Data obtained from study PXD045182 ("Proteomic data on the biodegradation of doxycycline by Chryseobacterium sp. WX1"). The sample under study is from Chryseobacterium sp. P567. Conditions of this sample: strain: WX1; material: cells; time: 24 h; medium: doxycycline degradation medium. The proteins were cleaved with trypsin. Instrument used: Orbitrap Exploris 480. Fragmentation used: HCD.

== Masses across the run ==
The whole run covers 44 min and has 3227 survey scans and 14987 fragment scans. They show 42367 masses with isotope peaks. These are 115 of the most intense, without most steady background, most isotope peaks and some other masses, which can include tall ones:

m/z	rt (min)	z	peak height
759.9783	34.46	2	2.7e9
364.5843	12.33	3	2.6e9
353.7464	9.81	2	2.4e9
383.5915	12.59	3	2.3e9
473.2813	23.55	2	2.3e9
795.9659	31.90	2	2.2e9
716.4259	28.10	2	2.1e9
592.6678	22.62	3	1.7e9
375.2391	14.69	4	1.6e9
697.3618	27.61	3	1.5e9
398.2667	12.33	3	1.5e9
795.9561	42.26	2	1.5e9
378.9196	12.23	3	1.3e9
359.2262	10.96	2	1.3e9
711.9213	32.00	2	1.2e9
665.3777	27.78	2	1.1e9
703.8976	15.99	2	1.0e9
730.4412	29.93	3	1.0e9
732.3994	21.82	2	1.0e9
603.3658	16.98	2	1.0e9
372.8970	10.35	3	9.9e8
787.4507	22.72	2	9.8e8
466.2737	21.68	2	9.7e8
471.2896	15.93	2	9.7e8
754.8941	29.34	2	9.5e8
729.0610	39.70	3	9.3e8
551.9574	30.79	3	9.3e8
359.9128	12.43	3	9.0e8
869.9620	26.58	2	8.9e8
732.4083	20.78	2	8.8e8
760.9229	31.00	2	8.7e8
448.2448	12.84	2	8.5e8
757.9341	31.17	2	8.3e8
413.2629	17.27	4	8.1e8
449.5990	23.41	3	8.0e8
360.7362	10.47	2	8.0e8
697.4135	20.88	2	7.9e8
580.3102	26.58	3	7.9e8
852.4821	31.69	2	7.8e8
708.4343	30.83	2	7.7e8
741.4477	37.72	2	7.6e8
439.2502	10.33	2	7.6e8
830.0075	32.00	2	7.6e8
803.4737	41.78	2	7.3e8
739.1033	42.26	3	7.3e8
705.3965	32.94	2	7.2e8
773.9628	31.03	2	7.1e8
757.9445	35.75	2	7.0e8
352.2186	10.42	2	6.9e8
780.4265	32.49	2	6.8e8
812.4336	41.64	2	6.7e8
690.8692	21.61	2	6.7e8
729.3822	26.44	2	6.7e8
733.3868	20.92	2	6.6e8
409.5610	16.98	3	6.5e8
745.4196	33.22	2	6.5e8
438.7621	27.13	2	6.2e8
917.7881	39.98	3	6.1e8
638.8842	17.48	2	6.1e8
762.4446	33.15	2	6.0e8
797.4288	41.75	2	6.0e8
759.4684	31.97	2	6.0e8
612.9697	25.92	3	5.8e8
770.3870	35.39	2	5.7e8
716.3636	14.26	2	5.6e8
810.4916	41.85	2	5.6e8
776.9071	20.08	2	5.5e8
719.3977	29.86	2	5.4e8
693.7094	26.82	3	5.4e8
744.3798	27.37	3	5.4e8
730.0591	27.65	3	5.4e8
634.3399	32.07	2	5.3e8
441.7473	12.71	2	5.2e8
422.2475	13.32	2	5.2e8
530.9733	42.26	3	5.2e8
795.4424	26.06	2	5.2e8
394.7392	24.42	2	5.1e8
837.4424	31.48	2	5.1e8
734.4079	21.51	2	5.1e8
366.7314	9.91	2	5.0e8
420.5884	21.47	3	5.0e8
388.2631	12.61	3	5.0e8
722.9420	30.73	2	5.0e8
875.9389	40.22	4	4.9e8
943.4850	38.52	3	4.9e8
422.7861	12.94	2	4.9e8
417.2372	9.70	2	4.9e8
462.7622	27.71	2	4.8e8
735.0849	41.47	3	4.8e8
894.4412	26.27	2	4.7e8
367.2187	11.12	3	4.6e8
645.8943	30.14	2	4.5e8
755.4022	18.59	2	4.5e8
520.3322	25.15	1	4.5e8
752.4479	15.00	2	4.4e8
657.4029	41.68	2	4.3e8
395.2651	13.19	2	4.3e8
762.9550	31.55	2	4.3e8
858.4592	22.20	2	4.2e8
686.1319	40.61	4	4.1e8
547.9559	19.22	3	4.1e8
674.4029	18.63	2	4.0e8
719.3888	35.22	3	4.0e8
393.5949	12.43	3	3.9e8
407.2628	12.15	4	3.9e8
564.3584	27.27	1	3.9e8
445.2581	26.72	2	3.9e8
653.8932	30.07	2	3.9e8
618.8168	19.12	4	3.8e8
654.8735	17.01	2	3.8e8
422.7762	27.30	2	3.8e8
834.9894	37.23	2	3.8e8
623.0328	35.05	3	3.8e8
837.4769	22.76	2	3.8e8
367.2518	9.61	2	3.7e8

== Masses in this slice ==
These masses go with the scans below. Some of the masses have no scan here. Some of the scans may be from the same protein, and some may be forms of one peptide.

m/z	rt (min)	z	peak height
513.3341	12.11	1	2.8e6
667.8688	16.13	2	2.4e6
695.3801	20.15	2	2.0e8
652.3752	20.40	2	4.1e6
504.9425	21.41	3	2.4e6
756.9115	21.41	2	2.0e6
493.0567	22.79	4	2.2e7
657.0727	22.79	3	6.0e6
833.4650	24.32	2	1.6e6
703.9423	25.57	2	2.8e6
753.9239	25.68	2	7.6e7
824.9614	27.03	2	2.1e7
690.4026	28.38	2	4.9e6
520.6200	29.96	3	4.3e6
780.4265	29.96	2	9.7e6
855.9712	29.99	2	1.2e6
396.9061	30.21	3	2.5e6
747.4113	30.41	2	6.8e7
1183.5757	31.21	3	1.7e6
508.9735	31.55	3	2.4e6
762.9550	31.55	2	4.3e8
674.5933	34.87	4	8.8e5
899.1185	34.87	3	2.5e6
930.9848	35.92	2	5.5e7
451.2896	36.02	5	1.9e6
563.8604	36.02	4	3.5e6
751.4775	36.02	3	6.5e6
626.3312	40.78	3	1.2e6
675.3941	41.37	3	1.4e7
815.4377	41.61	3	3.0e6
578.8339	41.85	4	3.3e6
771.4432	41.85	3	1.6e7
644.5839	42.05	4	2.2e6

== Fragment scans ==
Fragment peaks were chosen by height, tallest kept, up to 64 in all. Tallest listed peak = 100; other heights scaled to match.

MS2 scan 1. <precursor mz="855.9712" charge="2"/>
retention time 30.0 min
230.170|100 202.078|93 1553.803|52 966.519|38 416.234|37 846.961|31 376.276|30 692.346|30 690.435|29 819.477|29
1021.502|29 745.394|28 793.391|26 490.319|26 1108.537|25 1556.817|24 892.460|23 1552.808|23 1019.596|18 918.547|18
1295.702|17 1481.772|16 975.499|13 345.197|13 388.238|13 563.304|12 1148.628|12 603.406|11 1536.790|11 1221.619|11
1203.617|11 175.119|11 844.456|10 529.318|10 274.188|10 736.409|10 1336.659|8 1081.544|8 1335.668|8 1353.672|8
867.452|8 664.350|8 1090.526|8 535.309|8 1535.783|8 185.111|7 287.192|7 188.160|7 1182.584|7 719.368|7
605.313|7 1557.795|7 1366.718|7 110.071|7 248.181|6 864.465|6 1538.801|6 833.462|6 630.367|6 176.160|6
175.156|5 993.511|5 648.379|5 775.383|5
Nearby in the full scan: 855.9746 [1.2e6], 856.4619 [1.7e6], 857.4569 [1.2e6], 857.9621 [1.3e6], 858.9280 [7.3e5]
Peak annotations: 376.276 y1 +K[TMT6plex], 490.319 y2 +N, 603.406 y3 +I, 690.435 y4 +S, 819.477 y5 +E, 918.547 y6 +V, 1019.596 y7 +T, 1148.628 y8 +E, 1295.702 y9 +F, 287.192 b1 +[TMT6plex]-G, 416.234 b2 +E, 563.304 b3 +F, 692.346 b4 +E, 793.391 b5 +T, 892.460 b6 +V, 1021.502 b7 +E, 1108.537 b8 +S, 1221.619 b9 +I, 1335.668 b10 +N, 775.383 b5-H2O, 1090.526 b8-H2O, 1203.617 b9-H2O, 388.238 a2, 535.309 a3, 664.350 a4, 864.465 a6, 993.511 a7, 846.961 precursor-H2O^2, 230.170 cleaved tag
Likeliest peptide: [TMT6plex]-GEFETVESINK[TMT6plex]
Probability: 99%
Source protein: Insulinase family protein (EU348_15440, A0A411DQ42, Chryseobacterium indologenes)

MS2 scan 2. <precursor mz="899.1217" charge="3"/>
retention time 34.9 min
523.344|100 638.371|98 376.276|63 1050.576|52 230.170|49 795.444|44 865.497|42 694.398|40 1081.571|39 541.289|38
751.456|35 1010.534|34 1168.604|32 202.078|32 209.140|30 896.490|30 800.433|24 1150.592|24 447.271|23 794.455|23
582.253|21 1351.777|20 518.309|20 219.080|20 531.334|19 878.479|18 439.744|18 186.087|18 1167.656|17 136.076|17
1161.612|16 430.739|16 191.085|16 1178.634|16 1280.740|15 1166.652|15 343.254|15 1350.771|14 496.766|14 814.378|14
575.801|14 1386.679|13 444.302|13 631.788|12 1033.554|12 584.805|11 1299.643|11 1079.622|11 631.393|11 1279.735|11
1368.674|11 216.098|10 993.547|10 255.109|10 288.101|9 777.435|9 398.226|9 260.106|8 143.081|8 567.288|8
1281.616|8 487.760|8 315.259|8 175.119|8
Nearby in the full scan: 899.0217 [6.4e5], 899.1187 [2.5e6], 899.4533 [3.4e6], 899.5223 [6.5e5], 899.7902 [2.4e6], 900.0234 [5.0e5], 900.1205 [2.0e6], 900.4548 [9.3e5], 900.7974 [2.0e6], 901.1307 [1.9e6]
Peak annotations: 376.276 y1 +K[TMT6plex], 523.344 y2 +F, 638.371 y3 +D, 751.456 y4 +I, 865.497 y5 +N, 993.547 y6 +Q, 1050.576 y7 +G, 1178.634 y8 +Q, 343.254 b1 +[TMT6plex]-I, 444.302 b2 +T, 531.334 b3 +S, 694.398 b4 +Y, 795.444 b5 +T, 896.490 b6 +T, 1010.534 b7 +N, 1081.571 b8 +A, 1168.604 b9 +S, 1299.643 b10 +M, 1386.679 b11 +S, 1033.554 y7-NH3, 1161.612 y8-NH3, 777.435 b5-H2O, 878.479 b6-H2O, 1150.592 b9-H2O, 1368.674 b11-H2O, 315.259 a1, 186.087 NA internal, 191.085 SM-CO internal, 216.098 TN internal, 219.080 SM internal, 260.106 MQ internal, 136.076 Imm-Y, 230.170 cleaved tag
Likeliest peptide: [TMT6plex]-ITSYTTNASMSMQGQNIDFK[TMT6plex]
Probability: 99%
Source protein: Insulinase family protein (EU348_15440, A0A411DQ42, Chryseobacterium indologenes)

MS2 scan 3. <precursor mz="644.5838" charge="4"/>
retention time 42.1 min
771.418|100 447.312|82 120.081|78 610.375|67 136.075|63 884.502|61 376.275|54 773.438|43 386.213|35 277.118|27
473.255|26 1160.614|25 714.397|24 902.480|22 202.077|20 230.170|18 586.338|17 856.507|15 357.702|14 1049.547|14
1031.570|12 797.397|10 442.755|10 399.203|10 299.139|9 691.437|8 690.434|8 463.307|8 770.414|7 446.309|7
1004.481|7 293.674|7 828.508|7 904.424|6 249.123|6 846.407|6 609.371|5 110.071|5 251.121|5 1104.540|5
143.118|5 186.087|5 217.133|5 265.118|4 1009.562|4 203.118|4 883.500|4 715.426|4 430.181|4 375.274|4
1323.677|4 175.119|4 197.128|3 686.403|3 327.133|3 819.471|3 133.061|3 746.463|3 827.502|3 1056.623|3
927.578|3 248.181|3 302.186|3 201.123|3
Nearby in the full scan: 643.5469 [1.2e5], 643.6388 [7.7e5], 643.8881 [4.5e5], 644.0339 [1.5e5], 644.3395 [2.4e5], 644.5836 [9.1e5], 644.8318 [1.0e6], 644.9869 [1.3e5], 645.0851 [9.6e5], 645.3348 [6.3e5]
Peak annotations: 175.119 y1 +R, 904.424 y7, 1104.540 y9 +SI, 797.397 b5, 399.203 b5^2, 110.071 Imm-H, 120.081 Imm-F, 230.170 cleaved tag
Likeliest peptide: [TMT6plex]-HESVDILGFPFSISETFQHR
Probability: 60%
Other contenders: other (40%)
Source protein: Hydroxymethylglutaryl-CoA lyase (EU348_18680, A0A411DRU3, Chryseobacterium indologenes), if the peptide is right
Likely also present: [TMT6plex]-GADLQGLFEYYAK[TMT6plex] (3+, m/z 645.02): 376.275 y1, 447.312 y2, 473.255 b3, 586.338 b4, 610.375 y3, 714.397 b5, 771.418 b6, 773.438 y4, 884.502 b7, 902.480 y5, 1031.570 b8, 1049.547 y6, 1160.614 b9, 1323.677 b10

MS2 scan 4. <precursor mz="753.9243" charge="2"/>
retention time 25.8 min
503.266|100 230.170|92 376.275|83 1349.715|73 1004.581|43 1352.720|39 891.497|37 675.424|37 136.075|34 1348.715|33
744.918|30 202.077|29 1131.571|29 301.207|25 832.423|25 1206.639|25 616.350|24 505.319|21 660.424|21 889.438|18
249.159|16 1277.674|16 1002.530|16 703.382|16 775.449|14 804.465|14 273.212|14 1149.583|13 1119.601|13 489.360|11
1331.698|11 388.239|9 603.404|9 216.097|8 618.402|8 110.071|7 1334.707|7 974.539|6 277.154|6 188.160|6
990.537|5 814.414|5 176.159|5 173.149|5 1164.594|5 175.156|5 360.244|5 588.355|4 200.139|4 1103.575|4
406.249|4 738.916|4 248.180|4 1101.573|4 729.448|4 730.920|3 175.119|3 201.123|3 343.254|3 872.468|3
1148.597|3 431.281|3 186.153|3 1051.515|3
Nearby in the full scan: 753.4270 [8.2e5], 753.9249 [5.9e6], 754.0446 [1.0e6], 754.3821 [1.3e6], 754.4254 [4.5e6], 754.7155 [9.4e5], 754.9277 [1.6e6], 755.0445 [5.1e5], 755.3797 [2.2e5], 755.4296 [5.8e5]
Peak annotations: 376.275 y1 +K[TMT6plex], 505.319 y2 +E, 618.402 y3 +L, 675.424 y4 +G, 804.465 y5 +E, 891.497 y6 +S, 1004.581 y7 +I, 1119.601 y8 +D, 1206.639 y9 +S, 301.207 b1 +[TMT6plex]-A, 388.239 b2 +S, 503.266 b3 +D, 616.350 b4 +I, 703.382 b5 +S, 832.423 b6 +E, 889.438 b7 +G, 1002.530 b8 +L, 1131.571 b9 +E, 814.414 b6-H2O, 273.212 a1, 360.244 a2, 588.355 a4, 974.539 a8, 1103.575 a9, 744.918 precursor-H2O^2, 201.123 IS internal, 230.170 cleaved tag
Likeliest peptide: [TMT6plex]-ASDISEGLEK[TMT6plex]
Probability: 99%
Source protein: Insulinase family protein (EU348_15440, A0A411DQ42, Chryseobacterium indologenes)

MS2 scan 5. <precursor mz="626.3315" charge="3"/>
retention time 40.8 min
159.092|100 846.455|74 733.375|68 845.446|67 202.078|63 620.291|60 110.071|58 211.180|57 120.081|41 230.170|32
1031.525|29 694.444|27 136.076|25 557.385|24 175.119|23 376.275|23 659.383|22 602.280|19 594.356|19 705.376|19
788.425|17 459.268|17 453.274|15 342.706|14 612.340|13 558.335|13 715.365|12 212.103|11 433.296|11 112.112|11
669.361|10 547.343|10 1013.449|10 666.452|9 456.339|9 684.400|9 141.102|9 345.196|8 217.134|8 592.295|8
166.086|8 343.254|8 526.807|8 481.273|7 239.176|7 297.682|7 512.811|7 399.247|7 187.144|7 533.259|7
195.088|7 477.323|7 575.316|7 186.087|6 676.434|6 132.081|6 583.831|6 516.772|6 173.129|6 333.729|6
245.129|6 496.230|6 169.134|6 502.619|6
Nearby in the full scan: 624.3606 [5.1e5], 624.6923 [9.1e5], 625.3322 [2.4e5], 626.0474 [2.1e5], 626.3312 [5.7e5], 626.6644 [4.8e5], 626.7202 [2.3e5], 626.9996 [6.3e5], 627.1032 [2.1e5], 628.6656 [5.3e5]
Peak annotations: 175.119 y1 +R, 459.268 y4 +NAV, 558.335 y5 +V, 659.383 y6 +T, 788.425 y7 +E, 845.446 y8 +G, 1031.525 y9 +W, 345.196 b1 +[TMT6plex]-D, 533.259 b3 +MG, 620.291 b4 +S, 733.375 b5 +I, 846.455 b6 +L, 602.280 b4-H2O, 715.365 b5-H2O, 592.295 a4, 705.376 a5, 186.087 NA internal, 159.092 Imm-W, 230.170 cleaved tag
Likeliest peptide: [TMT6plex]-DMGSILWGETVNAVR
Probability: 99%
Source protein: Lipoyl synthase (lipA, A0A1Z3VXC1, Chryseobacterium indologenes)

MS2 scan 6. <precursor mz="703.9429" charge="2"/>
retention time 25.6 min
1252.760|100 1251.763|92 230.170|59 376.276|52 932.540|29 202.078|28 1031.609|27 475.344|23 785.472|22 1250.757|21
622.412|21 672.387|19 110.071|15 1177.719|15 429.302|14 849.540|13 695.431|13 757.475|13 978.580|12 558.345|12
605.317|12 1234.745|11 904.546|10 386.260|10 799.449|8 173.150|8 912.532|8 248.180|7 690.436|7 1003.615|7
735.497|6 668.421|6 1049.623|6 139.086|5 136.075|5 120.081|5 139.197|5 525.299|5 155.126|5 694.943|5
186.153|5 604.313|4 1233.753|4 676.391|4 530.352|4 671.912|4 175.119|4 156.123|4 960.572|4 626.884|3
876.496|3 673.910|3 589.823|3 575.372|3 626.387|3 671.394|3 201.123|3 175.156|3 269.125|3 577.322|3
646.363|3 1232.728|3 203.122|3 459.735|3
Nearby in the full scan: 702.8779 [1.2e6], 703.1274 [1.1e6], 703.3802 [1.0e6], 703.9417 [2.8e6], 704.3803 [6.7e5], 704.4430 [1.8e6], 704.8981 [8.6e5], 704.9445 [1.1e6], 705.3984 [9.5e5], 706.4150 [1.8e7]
Peak annotations: 376.276 y1 +K[TMT6plex], 475.344 y2 +V, 622.412 y3 +F, 735.497 y4 +L, 849.540 y5 +N, 978.580 y6 +E, 668.421 y7^2 +K[TMT6plex], 429.302 b2 +AK[TMT6plex], 558.345 b3 +E, 672.387 b4 +N, 785.472 b5 +L, 932.540 b6 +F, 1031.609 b7 +V, 960.572 y6-H2O, 530.352 a3, 757.475 a5, 904.546 a6, 1003.615 a7, 694.943 precursor-H2O^2, 695.431 precursor-NH3^2, 120.081 Imm-F, 230.170 cleaved tag
Likeliest peptide: AK[TMT6plex]ENLFVK[TMT6plex]
Probability: 99%
Source protein: Transporter (EU348_12580, A0A411DNV3, Chryseobacterium indologenes)

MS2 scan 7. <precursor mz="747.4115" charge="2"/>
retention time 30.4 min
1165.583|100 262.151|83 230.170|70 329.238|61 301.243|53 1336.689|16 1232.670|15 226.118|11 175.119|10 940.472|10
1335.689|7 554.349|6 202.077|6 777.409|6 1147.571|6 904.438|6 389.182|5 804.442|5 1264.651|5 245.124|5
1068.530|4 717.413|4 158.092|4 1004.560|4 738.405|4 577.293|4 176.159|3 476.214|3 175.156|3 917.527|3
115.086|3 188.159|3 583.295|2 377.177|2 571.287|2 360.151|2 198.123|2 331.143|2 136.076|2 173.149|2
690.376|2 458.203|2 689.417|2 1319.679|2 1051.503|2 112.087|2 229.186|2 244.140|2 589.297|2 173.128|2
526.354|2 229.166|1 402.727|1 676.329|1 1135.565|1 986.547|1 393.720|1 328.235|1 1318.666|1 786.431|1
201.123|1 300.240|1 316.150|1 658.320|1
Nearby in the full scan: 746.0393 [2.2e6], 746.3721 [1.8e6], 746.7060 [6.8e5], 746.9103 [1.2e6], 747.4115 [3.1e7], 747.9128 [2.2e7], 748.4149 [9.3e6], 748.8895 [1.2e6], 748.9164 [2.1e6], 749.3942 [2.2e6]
Peak annotations: 175.119 y1 +R, 262.151 y2 +S, 377.177 y3 +D, 577.293 y5 +SL, 690.376 y6 +L, 777.409 y7 +S, 940.472 y8 +Y, 1068.530 y9 +Q, 1165.583 y10 +P, 583.295 y10^2, 329.238 b1 +[TMT6plex]-V, 554.349 b3 +PQ, 717.413 b4 +Y, 804.442 b5 +S, 917.527 b6 +L, 1004.560 b7 +S, 1232.670 b9 +LD, 158.092 y1-NH3, 244.140 y2-H2O, 245.124 y2-NH3, 360.151 y3-NH3, 1051.503 y9-NH3, 1147.571 y10-H2O, 786.431 b5-H2O, 986.547 b7-H2O, 301.243 a1, 526.354 a3, 689.417 a4, 738.405 precursor-H2O^2, 173.128 SL-CO internal, 198.123 PQ-CO internal, 201.123 SL internal, 226.118 PQ internal, 316.150 SLD internal, 389.182 PQY internal, 476.214 PQYS internal, 589.297 PQYSL internal, 676.329 PQYSLS internal, 112.087 Imm-R-NH3, 136.076 Imm-Y, 230.170 cleaved tag
Likeliest peptide: [TMT6plex]-VPQYSLSLDSR
Probability: 99%
Source protein: NAD kinase (ppnK, A0A0N0IVK1, Chryseobacterium indologenes)

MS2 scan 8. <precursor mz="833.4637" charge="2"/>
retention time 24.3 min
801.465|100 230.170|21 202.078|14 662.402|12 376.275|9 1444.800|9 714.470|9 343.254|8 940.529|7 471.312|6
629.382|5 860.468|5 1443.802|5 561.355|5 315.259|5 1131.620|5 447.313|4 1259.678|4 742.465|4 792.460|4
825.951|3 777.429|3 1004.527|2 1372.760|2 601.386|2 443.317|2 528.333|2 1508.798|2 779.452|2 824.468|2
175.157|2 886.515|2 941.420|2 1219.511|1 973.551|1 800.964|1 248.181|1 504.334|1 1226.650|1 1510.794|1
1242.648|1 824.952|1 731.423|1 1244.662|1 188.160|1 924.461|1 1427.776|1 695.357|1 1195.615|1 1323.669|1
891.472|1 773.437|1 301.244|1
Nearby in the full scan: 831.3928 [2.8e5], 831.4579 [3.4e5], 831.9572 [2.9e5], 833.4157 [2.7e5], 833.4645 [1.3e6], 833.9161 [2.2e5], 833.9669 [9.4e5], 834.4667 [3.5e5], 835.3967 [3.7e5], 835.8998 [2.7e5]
Peak annotations: 376.275 y1 +K[TMT6plex], 504.334 y2 +Q, 561.355 y3 +G, 662.402 y4 +T, 777.429 y5 +D, 924.461 y6 +M[Oxidation], 1195.615 y9 +GTI, 1323.669 y10 +Q, 343.254 b1 +[TMT6plex]-L, 471.312 b2 +Q, 528.333 b3 +G, 629.382 b4 +T, 742.465 b5 +I, 1004.527 b7 +M[Oxidation]D, 860.468 y6-CH4SO, 973.551 y7-CH4SO, 1131.620 y9-CH4SO, 1259.678 y10-CH4SO, 940.529 b7-CH4SO, 1226.650 b10-CH4SO, 315.259 a1, 443.317 a2, 601.386 a4, 714.470 a5, 801.465 precursor-CH4SO^2, 824.952 precursor-NH3^2, 230.170 cleaved tag
Likeliest peptide: [TMT6plex]-LQGTIM[Oxidation]DTGQK[TMT6plex]
Probability: 99%
Source protein: Signal peptidase I (lepB, A0AAD0YX54, Chryseobacterium indologenes)

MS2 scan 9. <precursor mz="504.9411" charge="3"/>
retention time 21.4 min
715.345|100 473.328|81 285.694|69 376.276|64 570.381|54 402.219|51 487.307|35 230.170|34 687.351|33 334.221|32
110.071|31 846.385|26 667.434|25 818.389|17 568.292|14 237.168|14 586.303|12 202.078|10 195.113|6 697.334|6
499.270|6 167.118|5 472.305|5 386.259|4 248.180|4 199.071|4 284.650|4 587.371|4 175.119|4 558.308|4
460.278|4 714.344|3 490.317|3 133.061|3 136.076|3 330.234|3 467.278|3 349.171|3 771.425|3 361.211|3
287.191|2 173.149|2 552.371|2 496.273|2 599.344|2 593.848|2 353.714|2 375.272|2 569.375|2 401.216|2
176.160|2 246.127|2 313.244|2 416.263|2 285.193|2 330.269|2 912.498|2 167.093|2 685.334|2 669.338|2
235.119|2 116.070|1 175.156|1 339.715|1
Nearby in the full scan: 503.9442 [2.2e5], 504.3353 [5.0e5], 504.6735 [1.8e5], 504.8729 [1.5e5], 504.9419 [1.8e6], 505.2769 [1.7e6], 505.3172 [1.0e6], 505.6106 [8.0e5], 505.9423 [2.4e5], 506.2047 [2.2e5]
Peak annotations: 376.276 y1 +K[TMT6plex], 473.328 y2 +P, 237.168 y2^2, 570.381 y3 +P, 285.694 y3^2, 667.434 y4 +P, 334.221 y4^2, 287.191 b1 +[TMT6plex]-G, 402.219 b2 +D, 499.270 b3 +P, 586.303 b4 +S, 715.345 b5 +E, 846.385 b6 +M, 552.371 y3-H2O, 568.292 b4-H2O, 697.334 b5-H2O, 558.308 a4, 687.351 a5, 818.389 a6, 167.118 PP-CO internal, 195.113 PP internal, 230.170 cleaved tag
Likeliest peptide: [TMT6plex]-GDPSEMPPPK[TMT6plex]
Probability: 99%
Source protein: Glucosidase (EU348_14800, A0A411DPU0, Chryseobacterium indologenes)

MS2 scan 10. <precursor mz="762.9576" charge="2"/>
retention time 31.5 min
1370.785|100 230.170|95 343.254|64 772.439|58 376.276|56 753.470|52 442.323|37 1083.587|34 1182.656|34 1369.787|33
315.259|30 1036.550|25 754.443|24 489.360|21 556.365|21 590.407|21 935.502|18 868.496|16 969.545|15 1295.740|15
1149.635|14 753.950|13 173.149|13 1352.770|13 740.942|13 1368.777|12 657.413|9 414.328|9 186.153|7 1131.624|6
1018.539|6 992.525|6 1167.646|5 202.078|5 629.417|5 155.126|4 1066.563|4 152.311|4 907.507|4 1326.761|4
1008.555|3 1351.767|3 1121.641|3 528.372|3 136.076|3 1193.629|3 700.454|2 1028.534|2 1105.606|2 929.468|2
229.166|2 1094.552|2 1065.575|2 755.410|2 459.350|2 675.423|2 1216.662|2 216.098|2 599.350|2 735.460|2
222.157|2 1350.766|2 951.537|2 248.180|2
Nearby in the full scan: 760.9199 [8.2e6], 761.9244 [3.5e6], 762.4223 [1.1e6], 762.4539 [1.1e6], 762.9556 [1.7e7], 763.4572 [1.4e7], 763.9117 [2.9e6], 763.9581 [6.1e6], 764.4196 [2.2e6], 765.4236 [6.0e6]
Peak annotations: 376.276 y1 +K[TMT6plex], 489.360 y2 +I, 590.407 y3 +T, 753.470 y4 +Y, 868.496 y5 +D, 969.545 y6 +T, 1083.587 y7 +N, 1182.656 y8 +V, 343.254 b1 +[TMT6plex]-L, 442.323 b2 +V, 556.365 b3 +N, 657.413 b4 +T, 772.439 b5 +D, 935.502 b6 +Y, 1036.550 b7 +T, 1149.635 b8 +I, 735.460 y4-H2O, 951.537 y6-H2O, 1065.575 y7-H2O, 1066.563 y7-NH3, 755.410 b5-NH3, 1018.539 b7-H2O, 1131.624 b8-H2O, 315.259 a1, 414.328 a2, 528.372 a3, 629.417 a4, 907.507 a6, 1008.555 a7, 1121.641 a8, 753.950 precursor-H2O^2, 754.443 precursor-NH3^2, 216.098 NT internal, 136.076 Imm-Y, 230.170 cleaved tag
Likeliest peptide: [TMT6plex]-LVNTDYTIK[TMT6plex]
Probability: 99%
Source protein: Transporter (EU348_12580, A0A411DNV3, Chryseobacterium indologenes)

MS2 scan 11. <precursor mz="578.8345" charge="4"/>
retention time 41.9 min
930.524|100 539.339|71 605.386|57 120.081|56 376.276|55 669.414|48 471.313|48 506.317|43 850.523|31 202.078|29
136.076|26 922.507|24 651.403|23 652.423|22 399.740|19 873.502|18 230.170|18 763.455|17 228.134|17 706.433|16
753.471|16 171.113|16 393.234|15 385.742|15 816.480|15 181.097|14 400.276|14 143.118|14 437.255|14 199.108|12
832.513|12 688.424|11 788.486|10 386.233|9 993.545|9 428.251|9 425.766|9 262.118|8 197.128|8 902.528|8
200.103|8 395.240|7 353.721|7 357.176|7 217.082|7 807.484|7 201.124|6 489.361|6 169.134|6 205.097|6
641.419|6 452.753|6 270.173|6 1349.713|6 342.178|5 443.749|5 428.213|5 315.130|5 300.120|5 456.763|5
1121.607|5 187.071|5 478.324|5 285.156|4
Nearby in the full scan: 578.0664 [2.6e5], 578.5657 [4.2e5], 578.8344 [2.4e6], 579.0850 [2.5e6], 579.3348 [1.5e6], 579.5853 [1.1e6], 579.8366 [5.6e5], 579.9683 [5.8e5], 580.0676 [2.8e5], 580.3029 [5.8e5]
Peak annotations: 376.276 y1 +K[TMT6plex], 539.339 y2 +Y, 270.173 y2^2, 652.423 y3 +L, 753.471 y4 +T, 850.523 y5 +P, 425.766 y5^2, 393.234 b1 +[TMT6plex]-Y, 506.317 b2 +I, 605.386 b3 +V, 706.433 b4 +T, 807.484 b5 +T, 922.507 b6 +D, 993.545 b7 +A, 1121.607 b8 +Q, 1349.713 b10 +LD, 832.513 y5-H2O, 688.424 b4-H2O, 478.324 a2, 315.130 DAQ internal, 357.176 QLD internal, 428.213 DAQL internal, 136.076 Imm-Y, 230.170 cleaved tag
Likeliest peptide: [TMT6plex]-YIVTTDAQLDIPTLYK[TMT6plex]
Probability: 99%
Source protein: a variant or close relative of Signal peptidase I (lepB, A0AAD0YX54, Chryseobacterium indologenes)

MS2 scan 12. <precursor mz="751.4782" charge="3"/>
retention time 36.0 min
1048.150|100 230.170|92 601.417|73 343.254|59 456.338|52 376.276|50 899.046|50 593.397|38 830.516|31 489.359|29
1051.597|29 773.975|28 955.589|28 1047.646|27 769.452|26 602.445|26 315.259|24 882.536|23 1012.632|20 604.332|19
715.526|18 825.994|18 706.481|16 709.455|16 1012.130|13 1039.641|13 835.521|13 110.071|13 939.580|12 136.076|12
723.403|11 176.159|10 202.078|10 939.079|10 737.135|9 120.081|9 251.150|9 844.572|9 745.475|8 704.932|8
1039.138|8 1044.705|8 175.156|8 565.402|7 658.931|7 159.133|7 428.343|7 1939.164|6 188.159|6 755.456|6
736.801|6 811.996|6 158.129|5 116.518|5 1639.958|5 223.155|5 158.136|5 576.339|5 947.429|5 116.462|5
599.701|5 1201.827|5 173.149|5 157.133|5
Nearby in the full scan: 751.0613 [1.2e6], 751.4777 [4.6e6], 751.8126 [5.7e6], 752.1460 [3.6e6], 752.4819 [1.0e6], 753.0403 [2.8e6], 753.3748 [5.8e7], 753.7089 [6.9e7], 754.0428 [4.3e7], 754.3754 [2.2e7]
Peak annotations: 376.276 y1 +K[TMT6plex], 489.359 y2 +I, 602.445 y3 +I, 715.526 y4 +I, 844.572 y5 +E, 1201.827 y6 +K[TMT6plex], 601.417 y6^2, 658.931 y7^2 +D, 709.455 y8^2 +T, 773.975 y9^2 +E, 830.516 y10^2 +I, 899.046 y11^2 +H, 599.701 y11^3, 955.589 y12^2 +I, 343.254 b1 +[TMT6plex]-L, 456.338 b2 +I, 593.397 b3 +H, 706.481 b4 +I, 835.521 b5 +E, 1051.597 b7 +TD, 704.932 b8^2 +K[TMT6plex], 769.452 b9^2 +E, 825.994 b10^2 +I, 882.536 b11^2 +I, 939.079 b12^2 +I, 315.259 a1, 428.343 a2, 565.402 a3, 745.475 precursor-H2O^3, 223.155 IH-CO internal, 251.150 IH internal, 110.071 Imm-H, 230.170 cleaved tag, 939.580 b12^2+i
Likeliest peptide: [TMT6plex]-LIHIETDK[TMT6plex]EIIIK[TMT6plex]
Probability: 99%
Source protein: NAD kinase (ppnK, A0A0N0IVK1, Chryseobacterium indologenes)

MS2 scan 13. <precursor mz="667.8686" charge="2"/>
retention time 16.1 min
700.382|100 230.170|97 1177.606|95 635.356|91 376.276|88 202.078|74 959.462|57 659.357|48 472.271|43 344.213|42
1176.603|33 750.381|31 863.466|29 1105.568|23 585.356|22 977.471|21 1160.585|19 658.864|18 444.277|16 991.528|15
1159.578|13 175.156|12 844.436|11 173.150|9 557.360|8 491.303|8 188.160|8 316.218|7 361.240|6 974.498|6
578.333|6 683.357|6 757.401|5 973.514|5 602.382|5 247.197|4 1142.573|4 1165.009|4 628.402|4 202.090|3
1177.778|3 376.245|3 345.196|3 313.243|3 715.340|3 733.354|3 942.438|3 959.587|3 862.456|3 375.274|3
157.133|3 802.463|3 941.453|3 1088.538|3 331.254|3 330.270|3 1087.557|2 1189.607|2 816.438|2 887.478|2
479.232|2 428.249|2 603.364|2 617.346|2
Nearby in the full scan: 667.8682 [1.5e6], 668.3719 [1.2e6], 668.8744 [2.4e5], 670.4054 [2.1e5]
Peak annotations: 376.276 y1 +K[TMT6plex], 491.303 y2 +D, 578.333 y3 +S, 635.356 y4 +G, 750.381 y5 +D, 863.466 y6 +L, 991.528 y7 +Q, 344.213 b1 +[TMT6plex]-N, 472.271 b2 +Q, 585.356 b3 +L, 700.382 b4 +D, 757.401 b5 +G, 844.436 b6 +S, 959.462 b7 +D, 617.346 y4-H2O, 733.354 y5-NH3, 973.514 y7-H2O, 974.498 y7-NH3, 683.357 b4-NH3, 941.453 b7-H2O, 942.438 b7-NH3, 316.218 a1, 444.277 a2, 557.360 a3, 816.438 a6, 658.864 precursor-H2O^2, 659.357 precursor-NH3^2, 230.170 cleaved tag
Likeliest peptide: [TMT6plex]-NQLDGSDK[TMT6plex]
Probability: 99%
Source protein: Peptidase M16 (AOB46_20265, A0A0N0IU63, Chryseobacterium indologenes)

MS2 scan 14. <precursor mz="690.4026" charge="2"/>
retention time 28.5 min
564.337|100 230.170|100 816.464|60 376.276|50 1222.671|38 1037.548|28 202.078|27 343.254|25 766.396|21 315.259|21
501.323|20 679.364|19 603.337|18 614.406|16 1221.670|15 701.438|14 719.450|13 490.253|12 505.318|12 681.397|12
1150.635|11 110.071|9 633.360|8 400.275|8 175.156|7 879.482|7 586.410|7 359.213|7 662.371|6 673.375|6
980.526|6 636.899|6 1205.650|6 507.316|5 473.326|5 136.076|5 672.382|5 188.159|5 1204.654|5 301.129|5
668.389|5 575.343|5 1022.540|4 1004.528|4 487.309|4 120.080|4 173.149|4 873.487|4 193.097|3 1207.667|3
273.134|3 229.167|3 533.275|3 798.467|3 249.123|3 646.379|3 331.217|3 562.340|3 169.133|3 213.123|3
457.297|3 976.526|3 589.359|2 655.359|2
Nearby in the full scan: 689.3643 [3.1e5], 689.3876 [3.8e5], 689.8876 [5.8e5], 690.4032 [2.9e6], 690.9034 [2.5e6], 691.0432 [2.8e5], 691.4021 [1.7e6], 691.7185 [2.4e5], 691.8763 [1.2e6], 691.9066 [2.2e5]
Peak annotations: 376.276 y1 +K[TMT6plex], 507.316 y2 +M, 564.337 y3 +G, 679.364 y4 +N[Deamidated], 766.396 y5 +S, 879.482 y6 +L, 980.526 y7 +T, 1037.548 y8 +G, 343.254 b1 +[TMT6plex]-I, 400.275 b2 +G, 501.323 b3 +T, 614.406 b4 +L, 701.438 b5 +S, 816.464 b6 +N[Deamidated], 873.487 b7 +G, 1004.528 b8 +M, 315.259 a1, 473.326 a3, 586.410 a4, 976.526 a8, 681.397 precursor-H2O^2, 230.170 cleaved tag
Likeliest peptide: [TMT6plex]-IGTLSN[Deamidated]GMK[TMT6plex]
Probability: 99%
Source protein: Peptidase M16 (AOB46_20265, A0A0N0IU63, Chryseobacterium indologenes)

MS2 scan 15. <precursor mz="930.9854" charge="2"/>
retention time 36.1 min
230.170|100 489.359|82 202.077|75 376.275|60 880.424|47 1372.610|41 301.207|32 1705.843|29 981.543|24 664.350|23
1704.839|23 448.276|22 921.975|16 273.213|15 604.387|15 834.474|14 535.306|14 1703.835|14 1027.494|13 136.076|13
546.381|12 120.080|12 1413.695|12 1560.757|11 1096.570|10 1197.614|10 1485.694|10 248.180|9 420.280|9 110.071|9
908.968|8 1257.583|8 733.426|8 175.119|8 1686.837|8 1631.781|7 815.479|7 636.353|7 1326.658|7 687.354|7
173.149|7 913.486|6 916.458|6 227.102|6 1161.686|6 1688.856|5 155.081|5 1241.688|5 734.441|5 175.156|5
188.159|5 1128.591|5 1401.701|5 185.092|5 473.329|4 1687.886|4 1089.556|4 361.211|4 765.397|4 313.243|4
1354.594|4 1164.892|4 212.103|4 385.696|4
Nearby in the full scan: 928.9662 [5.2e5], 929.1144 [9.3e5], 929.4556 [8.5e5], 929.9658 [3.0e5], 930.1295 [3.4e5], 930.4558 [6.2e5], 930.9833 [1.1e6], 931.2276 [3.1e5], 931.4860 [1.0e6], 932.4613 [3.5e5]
Peak annotations: 376.275 y1 +K[TMT6plex], 489.359 y2 +L, 604.387 y3 +D, 733.426 y4 +E, 834.474 y5 +T, 981.543 y6 +F, 1096.570 y7 +D, 1197.614 y8 +T, 1326.658 y9 +E, 1413.695 y10 +S, 1560.757 y11 +F, 301.207 b1 +[TMT6plex]-A, 448.276 b2 +F, 535.306 b3 +S, 664.350 b4 +E, 765.397 b5 +T, 880.424 b6 +D, 1027.494 b7 +F, 1257.583 b9 +TE, 1372.610 b10 +D, 1485.694 b11 +L, 1354.594 b10-H2O, 273.213 a1, 420.280 a2, 636.353 a4, 921.975 precursor-H2O^2, 120.080 Imm-F, 230.170 cleaved tag
Likeliest peptide: [TMT6plex]-AFSETDFTEDLK[TMT6plex]
Probability: 99%
Source protein: Alpha/beta hydrolase (EU348_11035, A0A411DMU1, Chryseobacterium indologenes)

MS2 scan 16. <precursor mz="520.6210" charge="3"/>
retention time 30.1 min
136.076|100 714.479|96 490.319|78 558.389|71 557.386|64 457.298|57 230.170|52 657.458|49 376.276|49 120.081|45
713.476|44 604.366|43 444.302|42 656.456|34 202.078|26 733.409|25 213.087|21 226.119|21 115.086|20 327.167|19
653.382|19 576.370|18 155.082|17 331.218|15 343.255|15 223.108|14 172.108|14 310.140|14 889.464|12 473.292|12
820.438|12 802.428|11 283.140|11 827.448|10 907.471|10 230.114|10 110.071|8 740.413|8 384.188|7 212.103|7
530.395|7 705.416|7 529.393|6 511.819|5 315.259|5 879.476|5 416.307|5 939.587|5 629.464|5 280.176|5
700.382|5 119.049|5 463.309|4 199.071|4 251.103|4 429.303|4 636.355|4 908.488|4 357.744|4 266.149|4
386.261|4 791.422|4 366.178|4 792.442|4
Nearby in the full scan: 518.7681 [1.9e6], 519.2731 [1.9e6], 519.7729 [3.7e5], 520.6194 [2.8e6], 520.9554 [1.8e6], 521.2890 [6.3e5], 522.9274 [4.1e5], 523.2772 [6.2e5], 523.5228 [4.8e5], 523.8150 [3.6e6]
Peak annotations: 376.276 y1 +K[TMT6plex], 490.319 y2 +N, 653.382 y3 +Y, 740.413 y4 +S, 827.448 y5 +S, 343.255 b1 +[TMT6plex]-L, 457.298 b2 +N, 604.366 b3 +F, 733.409 b4 +E, 820.438 b5 +S, 907.471 b6 +S, 473.292 y2-NH3, 636.355 y3-NH3, 802.428 b5-H2O, 889.464 b6-H2O, 315.259 a1, 429.303 a2, 576.370 a3, 705.416 a4, 792.442 a5, 879.476 a6, 223.108 SY-CO internal, 251.103 SY internal, 120.081 Imm-F, 136.076 Imm-Y, 230.170 cleaved tag
Likeliest peptide: [TMT6plex]-LNFESSYNK[TMT6plex]
Probability: 99%
Source protein: Hydroxymethylglutaryl-CoA lyase (EG352_15390, A0A1Z3W6E8, Chryseobacterium indologenes)

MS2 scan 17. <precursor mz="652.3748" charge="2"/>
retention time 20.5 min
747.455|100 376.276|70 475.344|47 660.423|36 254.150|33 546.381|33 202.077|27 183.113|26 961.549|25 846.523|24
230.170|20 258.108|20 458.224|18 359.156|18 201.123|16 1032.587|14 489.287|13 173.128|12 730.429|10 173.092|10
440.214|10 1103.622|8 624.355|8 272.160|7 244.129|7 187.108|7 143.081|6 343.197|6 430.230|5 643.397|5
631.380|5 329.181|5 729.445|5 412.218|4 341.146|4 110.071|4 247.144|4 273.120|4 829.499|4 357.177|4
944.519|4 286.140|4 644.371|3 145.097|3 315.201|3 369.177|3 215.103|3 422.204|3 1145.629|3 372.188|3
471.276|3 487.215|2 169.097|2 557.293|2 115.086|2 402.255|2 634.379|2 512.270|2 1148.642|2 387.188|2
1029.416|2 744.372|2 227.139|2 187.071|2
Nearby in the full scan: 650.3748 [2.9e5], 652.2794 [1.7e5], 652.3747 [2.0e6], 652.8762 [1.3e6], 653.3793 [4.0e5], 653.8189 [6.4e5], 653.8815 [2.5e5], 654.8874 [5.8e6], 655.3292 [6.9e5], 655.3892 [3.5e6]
Peak annotations: 376.276 y1 +K[TMT6plex], 475.344 y2 +V, 546.381 y3 +A, 660.423 y4 +N, 747.455 y5 +S, 846.523 y6 +V, 961.549 y7 +D, 1032.587 y8 +A, 1103.622 y9 +A, 201.123 b2 +VT, 272.160 b3 +A, 343.197 b4 +A, 458.224 b5 +D, 557.293 b6 +V, 643.397 y4-NH3, 729.445 y5-H2O, 730.429 y5-NH3, 829.499 y6-NH3, 944.519 y7-NH3, 183.113 b2-H2O, 254.150 b3-H2O, 440.214 b5-H2O, 173.128 a2, 315.201 a4, 430.230 a5, 115.086 AA-CO internal, 143.081 AA internal, 145.097 TA-CO internal, 169.097 VS-H2O internal, 173.092 TA internal, 187.071 AD internal, 187.108 VS internal, 215.103 DV internal, 244.129 TAA internal, 258.108 AAD internal, 273.120 SNA internal, 286.140 ADV internal, 357.177 AADV internal, 359.156 TAAD internal, 372.188 VSNA internal, 230.170 cleaved tag
Likeliest peptide: VTAADVSNAVK[TMT6plex]
Probability: 99%
Source protein: Insulinase family protein (EU348_15440, A0A411DQ42, Chryseobacterium indologenes)

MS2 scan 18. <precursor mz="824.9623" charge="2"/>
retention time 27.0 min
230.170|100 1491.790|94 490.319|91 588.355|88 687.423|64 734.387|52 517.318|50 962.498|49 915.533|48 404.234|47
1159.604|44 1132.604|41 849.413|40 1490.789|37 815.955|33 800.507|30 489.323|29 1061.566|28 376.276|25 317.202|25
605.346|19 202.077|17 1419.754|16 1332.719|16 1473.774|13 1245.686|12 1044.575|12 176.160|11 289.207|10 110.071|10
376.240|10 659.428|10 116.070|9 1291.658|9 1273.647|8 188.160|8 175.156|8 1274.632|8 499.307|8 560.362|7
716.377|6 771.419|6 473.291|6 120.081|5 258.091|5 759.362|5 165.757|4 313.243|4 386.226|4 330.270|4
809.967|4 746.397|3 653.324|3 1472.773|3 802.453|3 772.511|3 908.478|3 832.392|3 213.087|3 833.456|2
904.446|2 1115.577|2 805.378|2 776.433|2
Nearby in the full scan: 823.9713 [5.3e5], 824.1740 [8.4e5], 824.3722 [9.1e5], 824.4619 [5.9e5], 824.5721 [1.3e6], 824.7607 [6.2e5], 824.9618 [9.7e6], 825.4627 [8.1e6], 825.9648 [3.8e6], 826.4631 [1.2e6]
Peak annotations: 376.276 y1 +K[TMT6plex], 490.319 y2 +N, 605.346 y3 +D, 734.387 y4 +E, 849.413 y5 +D, 962.498 y6 +I, 1061.566 y7 +V, 1132.604 y8 +A, 1245.686 y9 +I, 1332.719 y10 +S, 317.202 b1 +[TMT6plex]-S, 404.234 b2 +S, 517.318 b3 +I, 588.355 b4 +A, 687.423 b5 +V, 800.507 b6 +I, 915.533 b7 +D, 1044.575 b8 +E, 1159.604 b9 +D, 1273.647 b10 +N, 473.291 y2-NH3, 716.377 y4-H2O, 832.392 y5-NH3, 1115.577 y8-NH3, 386.226 b2-H2O, 499.307 b3-H2O, 289.207 a1, 376.240 a2, 489.323 a3, 560.362 a4, 659.428 a5, 772.511 a6, 815.955 precursor-H2O^2, 230.170 cleaved tag
Likeliest peptide: [TMT6plex]-SSIAVIDEDNK[TMT6plex]
Probability: 99%
Source protein: Glycine betaine/L-proline ABC transporter ATP-binding protein (EU348_15575, A0A411DQ66, Chryseobacterium indologenes)

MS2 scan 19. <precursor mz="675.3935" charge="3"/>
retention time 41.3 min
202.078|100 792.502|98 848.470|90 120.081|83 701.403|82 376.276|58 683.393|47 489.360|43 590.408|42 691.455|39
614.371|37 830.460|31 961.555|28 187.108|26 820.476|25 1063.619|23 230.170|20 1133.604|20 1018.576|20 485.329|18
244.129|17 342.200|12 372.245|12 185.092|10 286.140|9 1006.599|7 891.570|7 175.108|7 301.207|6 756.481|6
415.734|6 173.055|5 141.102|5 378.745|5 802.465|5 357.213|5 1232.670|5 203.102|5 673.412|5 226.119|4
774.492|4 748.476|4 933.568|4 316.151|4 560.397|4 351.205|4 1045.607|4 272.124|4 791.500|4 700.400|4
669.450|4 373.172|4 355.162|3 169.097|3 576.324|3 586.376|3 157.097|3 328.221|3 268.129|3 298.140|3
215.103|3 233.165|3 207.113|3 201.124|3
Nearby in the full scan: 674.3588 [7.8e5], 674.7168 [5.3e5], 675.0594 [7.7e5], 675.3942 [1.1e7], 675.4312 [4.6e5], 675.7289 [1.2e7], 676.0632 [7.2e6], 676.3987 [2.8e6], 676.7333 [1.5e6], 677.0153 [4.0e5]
Peak annotations: 376.276 y1 +K[TMT6plex], 489.360 y2 +L, 590.408 y3 +T, 691.455 y4 +T, 792.502 y5 +T, 891.570 y6 +V, 1006.599 y7 +N[Deamidated], 1063.619 y8 +G, 301.207 b1 +[TMT6plex]-A, 372.245 b2 +A, 485.329 b3 +L, 614.371 b4 +E, 701.403 b5 +S, 848.470 b6 +F, 961.555 b7 +I, 1018.576 b8 +G, 1133.604 b9 +N[Deamidated], 1232.670 b10 +V, 774.492 y5-H2O, 1045.607 y8-H2O, 683.393 b5-H2O, 830.460 b6-H2O, 586.376 a4, 673.412 a5, 820.476 a6, 173.055 GN[Deamidated] internal, 175.108 TT-CO internal, 185.092 TT-H2O internal, 187.108 N[Deamidated]V-CO internal, 201.124 VT internal, 203.102 TT internal, 215.103 N[Deamidated]V internal, 272.124 GN[Deamidated]V internal, 286.140 IGN[Deamidated] internal, 298.140 N[Deamidated]VT-H2O internal, 316.151 N[Deamidated]VT internal, 373.172 GN[Deamidated]VT internal, 120.081 Imm-F, 230.170 cleaved tag
Likeliest peptide: [TMT6plex]-AALESFIGN[Deamidated]VTTTLK[TMT6plex]
Probability: 99%
Source protein: HU family DNA-binding protein (EG352_10755, A0A1Z3W477, Chryseobacterium indologenes)

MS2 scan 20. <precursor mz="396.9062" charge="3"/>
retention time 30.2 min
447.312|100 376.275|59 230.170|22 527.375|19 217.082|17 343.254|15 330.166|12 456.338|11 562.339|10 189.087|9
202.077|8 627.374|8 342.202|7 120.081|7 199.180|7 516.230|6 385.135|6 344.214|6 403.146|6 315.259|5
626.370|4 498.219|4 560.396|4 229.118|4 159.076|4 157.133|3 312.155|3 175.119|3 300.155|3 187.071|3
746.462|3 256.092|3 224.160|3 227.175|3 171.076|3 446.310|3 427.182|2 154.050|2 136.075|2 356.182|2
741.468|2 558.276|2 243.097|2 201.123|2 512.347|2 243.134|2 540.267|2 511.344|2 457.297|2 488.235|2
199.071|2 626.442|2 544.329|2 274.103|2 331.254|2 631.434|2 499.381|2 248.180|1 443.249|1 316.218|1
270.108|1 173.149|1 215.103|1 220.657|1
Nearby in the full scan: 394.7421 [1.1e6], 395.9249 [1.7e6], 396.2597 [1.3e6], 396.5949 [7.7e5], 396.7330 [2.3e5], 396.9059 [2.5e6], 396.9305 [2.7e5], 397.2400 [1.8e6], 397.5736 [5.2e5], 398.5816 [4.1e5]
Peak annotations: 376.275 y1 +K[TMT6plex], 447.312 y2 +A, 224.160 y2^2, 560.396 y3 +I, 631.434 y4 +A, 316.218 y4^2, 746.462 y5 +D, 217.082 b2 +SE, 330.166 b3 +L, 443.249 b4 +I, 558.276 b5 +D, 199.071 b2-H2O, 312.155 b3-H2O, 540.267 b5-H2O, 189.087 a2, 159.076 DA-CO internal, 187.071 DA internal, 199.180 LI-CO internal, 201.123 ID-CO internal, 227.175 LI internal, 229.118 ID internal, 243.134 EL internal, 300.155 IDA internal, 342.202 LID internal, 230.170 cleaved tag
Likeliest peptide: SELIDAIAK[TMT6plex]
Probability: 99%
Source protein: HU family DNA-binding protein (EG352_10755, A0A1Z3W477, Chryseobacterium indologenes)

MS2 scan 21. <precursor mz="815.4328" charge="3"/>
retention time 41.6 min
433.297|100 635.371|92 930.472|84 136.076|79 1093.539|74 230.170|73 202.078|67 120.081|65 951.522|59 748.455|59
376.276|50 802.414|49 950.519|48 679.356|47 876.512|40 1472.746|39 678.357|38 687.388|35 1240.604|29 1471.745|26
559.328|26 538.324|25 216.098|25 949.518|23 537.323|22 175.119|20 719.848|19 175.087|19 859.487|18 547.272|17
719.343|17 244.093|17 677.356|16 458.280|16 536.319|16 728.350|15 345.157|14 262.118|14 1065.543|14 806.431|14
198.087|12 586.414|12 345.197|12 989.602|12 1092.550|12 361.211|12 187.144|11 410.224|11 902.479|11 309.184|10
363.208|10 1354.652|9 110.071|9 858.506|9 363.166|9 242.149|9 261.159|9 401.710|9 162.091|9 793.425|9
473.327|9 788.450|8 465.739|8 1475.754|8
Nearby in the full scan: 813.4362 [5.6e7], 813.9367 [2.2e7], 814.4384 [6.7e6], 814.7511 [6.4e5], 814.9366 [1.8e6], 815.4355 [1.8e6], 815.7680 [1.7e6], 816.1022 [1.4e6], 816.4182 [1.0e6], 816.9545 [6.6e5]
Peak annotations: 376.276 y1 +K[TMT6plex], 433.297 y2 +G, 635.371 y3 +W[Oxidation], 748.455 y4 +L, 876.512 y5 +Q, 989.602 y6 +L, 345.197 b1 +[TMT6plex]-D, 458.280 b2 +L, 559.328 b3 +T, 687.388 b4 +Q, 802.414 b5 +D, 930.472 b6 +Q, 1093.539 b7 +Y, 1240.604 b8 +F, 1354.652 b9 +N, 859.487 y5-NH3, 902.479 a6, 1065.543 a7, 198.087 NT-H2O internal, 216.098 NT internal, 242.149 LQ internal, 244.093 QD internal, 262.118 FN internal, 345.157 FNT-H2O internal, 363.166 FNT internal, 120.081 Imm-F, 136.076 Imm-Y, 230.170 cleaved tag
Likeliest peptide: [TMT6plex]-DLTQDQYFNTLQLW[Oxidation]GK[TMT6plex]
Probability: 90%
Source protein: Transporter (EU348_12580, A0A411DNV3, Chryseobacterium indologenes)

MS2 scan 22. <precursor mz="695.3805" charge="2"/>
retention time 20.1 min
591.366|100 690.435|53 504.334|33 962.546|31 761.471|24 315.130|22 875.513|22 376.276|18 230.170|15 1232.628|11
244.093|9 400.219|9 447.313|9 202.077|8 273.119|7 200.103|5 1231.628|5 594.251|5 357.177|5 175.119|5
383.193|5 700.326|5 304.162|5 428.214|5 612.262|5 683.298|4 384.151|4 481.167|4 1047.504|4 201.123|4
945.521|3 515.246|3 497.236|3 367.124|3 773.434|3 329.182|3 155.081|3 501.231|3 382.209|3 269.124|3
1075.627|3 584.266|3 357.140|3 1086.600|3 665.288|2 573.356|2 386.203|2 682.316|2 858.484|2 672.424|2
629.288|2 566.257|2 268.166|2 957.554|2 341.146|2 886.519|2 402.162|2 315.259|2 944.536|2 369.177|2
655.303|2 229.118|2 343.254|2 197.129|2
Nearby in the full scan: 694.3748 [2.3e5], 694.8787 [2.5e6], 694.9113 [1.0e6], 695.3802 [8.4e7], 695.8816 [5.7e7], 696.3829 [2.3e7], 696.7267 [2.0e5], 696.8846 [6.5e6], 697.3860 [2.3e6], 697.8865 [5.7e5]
Peak annotations: 376.276 y1 +K[TMT6plex], 447.313 y2 +A, 504.334 y3 +G, 591.366 y4 +S, 690.435 y5 +V, 761.471 y6 +A, 875.513 y7 +N, 962.546 y8 +S, 1075.627 y9 +L, 200.103 b3 +AGA, 315.130 b4 +D, 428.214 b5 +L, 515.246 b6 +S, 629.288 b7 +N, 700.326 b8 +A, 573.356 y4-H2O, 672.424 y5-H2O, 858.484 y7-NH3, 944.536 y8-H2O, 945.521 y8-NH3, 497.236 b6-H2O, 612.262 b7-NH3, 682.316 b8-H2O, 683.298 b8-NH3, 400.219 a5, 201.123 LS internal, 229.118 DL internal, 244.093 GAD internal, 273.119 SNA internal, 357.177 GADL internal, 386.203 LSNA internal, 230.170 cleaved tag
Likeliest peptide: AGADLSNAVSGAK[TMT6plex]
Probability: 99%
Source protein: HU family DNA-binding protein (EG352_10755, A0A1Z3W477, Chryseobacterium indologenes)

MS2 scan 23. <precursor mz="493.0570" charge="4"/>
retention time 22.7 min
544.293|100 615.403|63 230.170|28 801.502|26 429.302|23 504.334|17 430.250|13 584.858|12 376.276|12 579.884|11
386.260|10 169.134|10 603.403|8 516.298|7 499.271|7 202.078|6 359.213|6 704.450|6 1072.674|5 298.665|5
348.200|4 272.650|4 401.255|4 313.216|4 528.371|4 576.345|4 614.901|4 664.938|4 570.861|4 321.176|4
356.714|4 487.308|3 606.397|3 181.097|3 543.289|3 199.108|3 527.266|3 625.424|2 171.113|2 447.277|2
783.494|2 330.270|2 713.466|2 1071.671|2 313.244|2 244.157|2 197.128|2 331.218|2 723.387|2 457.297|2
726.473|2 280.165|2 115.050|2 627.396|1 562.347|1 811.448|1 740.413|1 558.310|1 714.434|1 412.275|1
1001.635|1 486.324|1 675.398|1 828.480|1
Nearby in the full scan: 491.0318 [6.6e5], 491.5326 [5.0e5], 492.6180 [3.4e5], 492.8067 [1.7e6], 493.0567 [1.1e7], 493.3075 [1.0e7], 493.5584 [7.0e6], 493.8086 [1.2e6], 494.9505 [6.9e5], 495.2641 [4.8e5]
Peak annotations: 376.276 y1 +K[TMT6plex], 504.334 y2 +Q, 603.403 y3 +V, 704.450 y4 +T, 801.502 y5 +P, 401.255 y5^2, 579.884 y6^2 +K[TMT6plex], 615.403 y7^2 +A, 664.938 y8^2 +V, 713.466 y9^2 +P, 359.213 b1 +[TMT6plex]-E, 430.250 b2 +A, 544.293 b3 +N, 740.413 b5 +PV, 811.448 b6 +A, 584.858 b7^2 +K[TMT6plex], 486.324 y2-H2O, 487.308 y2-NH3, 244.157 y2-NH3^2, 783.494 y5-H2O, 606.397 y7-H2O^2, 527.266 b3-NH3, 723.387 b5-NH3, 576.345 b7-NH3^2, 675.398 b9-NH3^2, 331.218 a1, 516.298 a3, 169.134 PV-CO internal, 171.113 VA internal, 181.097 PT-H2O internal, 197.128 PV internal, 199.108 PT internal, 429.302 AK[TMT6plex] internal, 528.371 VAK[TMT6plex] internal, 625.424 PVAK[TMT6plex] internal, 230.170 cleaved tag
Likeliest peptide: [TMT6plex]-EANPVAK[TMT6plex]PTVQK[TMT6plex]
Probability: 99%
Source protein: Insulinase family protein (EU348_15440, A0A411DQ42, Chryseobacterium indologenes)

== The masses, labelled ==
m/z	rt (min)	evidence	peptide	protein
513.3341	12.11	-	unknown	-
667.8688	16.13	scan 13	[TMT6plex]-NQLDGSDK[TMT6plex]	Peptidase M16 (A0A0N0IU63)
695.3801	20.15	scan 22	AGADLSNAVSGAK[TMT6plex]	HU family DNA-binding protein (A0A1Z3W477)
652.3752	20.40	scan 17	VTAADVSNAVK[TMT6plex]	Insulinase family protein (A0A411DQ42)
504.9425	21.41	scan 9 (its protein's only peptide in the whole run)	[TMT6plex]-GDPSEMPPPK[TMT6plex]	Glucosidase (A0A411DPU0) (rests on one peptide)
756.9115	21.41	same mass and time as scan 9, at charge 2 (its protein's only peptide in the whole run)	[TMT6plex]-GDPSEMPPPK[TMT6plex]	Glucosidase (A0A411DPU0) (rests on one peptide)
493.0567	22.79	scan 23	[TMT6plex]-EANPVAK[TMT6plex]PTVQK[TMT6plex]	Insulinase family protein (A0A411DQ42)
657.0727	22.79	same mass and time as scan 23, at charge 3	[TMT6plex]-EANPVAK[TMT6plex]PTVQK[TMT6plex]	Insulinase family protein (A0A411DQ42)
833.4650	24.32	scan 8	[TMT6plex]-LQGTIM[Oxidation]DTGQK[TMT6plex]	lepB
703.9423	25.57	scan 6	AK[TMT6plex]ENLFVK[TMT6plex]	Transporter (A0A411DNV3)
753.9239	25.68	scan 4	[TMT6plex]-ASDISEGLEK[TMT6plex]	Insulinase family protein (A0A411DQ42)
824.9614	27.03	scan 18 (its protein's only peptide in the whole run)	[TMT6plex]-SSIAVIDEDNK[TMT6plex]	Glycine betaine/L-proline ABC transporter ATP-binding protein (A0A411DQ66) (rests on one peptide)
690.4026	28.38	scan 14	[TMT6plex]-IGTLSN[Deamidated]GMK[TMT6plex]	Peptidase M16 (A0A0N0IU63)
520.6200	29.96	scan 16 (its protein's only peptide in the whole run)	[TMT6plex]-LNFESSYNK[TMT6plex]	Hydroxymethylglutaryl-CoA lyase (A0A1Z3W6E8) (rests on one peptide)
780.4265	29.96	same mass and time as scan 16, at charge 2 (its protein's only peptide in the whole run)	[TMT6plex]-LNFESSYNK[TMT6plex]	Hydroxymethylglutaryl-CoA lyase (A0A1Z3W6E8) (rests on one peptide)
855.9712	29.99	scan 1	[TMT6plex]-GEFETVESINK[TMT6plex]	Insulinase family protein (A0A411DQ42)
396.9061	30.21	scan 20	SELIDAIAK[TMT6plex]	HU family DNA-binding protein (A0A1Z3W477)
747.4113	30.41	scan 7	[TMT6plex]-VPQYSLSLDSR	ppnK
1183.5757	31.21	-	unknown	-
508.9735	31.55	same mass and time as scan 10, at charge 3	[TMT6plex]-LVNTDYTIK[TMT6plex]	Transporter (A0A411DNV3)
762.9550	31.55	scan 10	[TMT6plex]-LVNTDYTIK[TMT6plex]	Transporter (A0A411DNV3)
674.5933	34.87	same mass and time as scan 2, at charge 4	[TMT6plex]-ITSYTTNASMSMQGQNIDFK[TMT6plex]	Insulinase family protein (A0A411DQ42)
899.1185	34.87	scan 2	[TMT6plex]-ITSYTTNASMSMQGQNIDFK[TMT6plex]	Insulinase family protein (A0A411DQ42)
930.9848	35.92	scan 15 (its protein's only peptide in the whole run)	[TMT6plex]-AFSETDFTEDLK[TMT6plex]	Alpha/beta hydrolase (A0A411DMU1) (rests on one peptide)
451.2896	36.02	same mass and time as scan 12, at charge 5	[TMT6plex]-LIHIETDK[TMT6plex]EIIIK[TMT6plex]	ppnK
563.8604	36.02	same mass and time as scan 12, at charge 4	[TMT6plex]-LIHIETDK[TMT6plex]EIIIK[TMT6plex]	ppnK
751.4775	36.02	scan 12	[TMT6plex]-LIHIETDK[TMT6plex]EIIIK[TMT6plex]	ppnK
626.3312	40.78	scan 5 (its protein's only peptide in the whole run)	[TMT6plex]-DMGSILWGETVNAVR	lipA (rests on one peptide)
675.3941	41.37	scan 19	[TMT6plex]-AALESFIGN[Deamidated]VTTTLK[TMT6plex]	HU family DNA-binding protein (A0A1Z3W477)
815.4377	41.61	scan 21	[TMT6plex]-DLTQDQYFNTLQLW[Oxidation]GK[TMT6plex]	Transporter (A0A411DNV3)
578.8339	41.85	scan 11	[TMT6plex]-YIVTTDAQLDIPTLYK[TMT6plex]	a variant or close relative of lepB
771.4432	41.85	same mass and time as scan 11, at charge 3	[TMT6plex]-YIVTTDAQLDIPTLYK[TMT6plex]	a variant or close relative of lepB
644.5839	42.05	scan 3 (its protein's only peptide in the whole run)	[TMT6plex]-HESVDILGFPFSISETFQHR (uncertain)	Hydroxymethylglutaryl-CoA lyase (A0A411DRU3), if the peptide is right (rests on one peptide)

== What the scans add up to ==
- Scans 1, 2, 4, 17 and 23: 5 peptides of Insulinase family protein (EU348_15440, A0A411DQ42, Chryseobacterium indologenes). These scans cover residues 189-199, 417-427, 443-452, 463-474 and 501-520 of its 681 residues.
- Scans 6, 10 and 21: 3 peptides of Transporter (EU348_12580, A0A411DNV3, Chryseobacterium indologenes). These scans cover residues 75-98 and 201-209 of its 315 residues.
- Scans 7 and 12: 2 peptides of NAD kinase (ppnK, A0A0N0IVK1, Chryseobacterium indologenes). These scans cover residues 233-256 of its 288 residues.
- Scans 8 and 11: 2 peptides of Signal peptidase I (lepB, A0AAD0YX54, Chryseobacterium indologenes) or of its close relatives.
- Scans 13 and 14: 2 peptides of Peptidase M16 (AOB46_20265, A0A0N0IU63, Chryseobacterium indologenes). These scans cover residues 31-39 and 884-891 of its 947 residues.
- Scans 19, 20 and 22: 3 peptides of HU family DNA-binding protein (EG352_10755, A0A1Z3W477, Chryseobacterium indologenes). These scans cover residues 4-12, 23-37 and 82-94 of its 96 residues.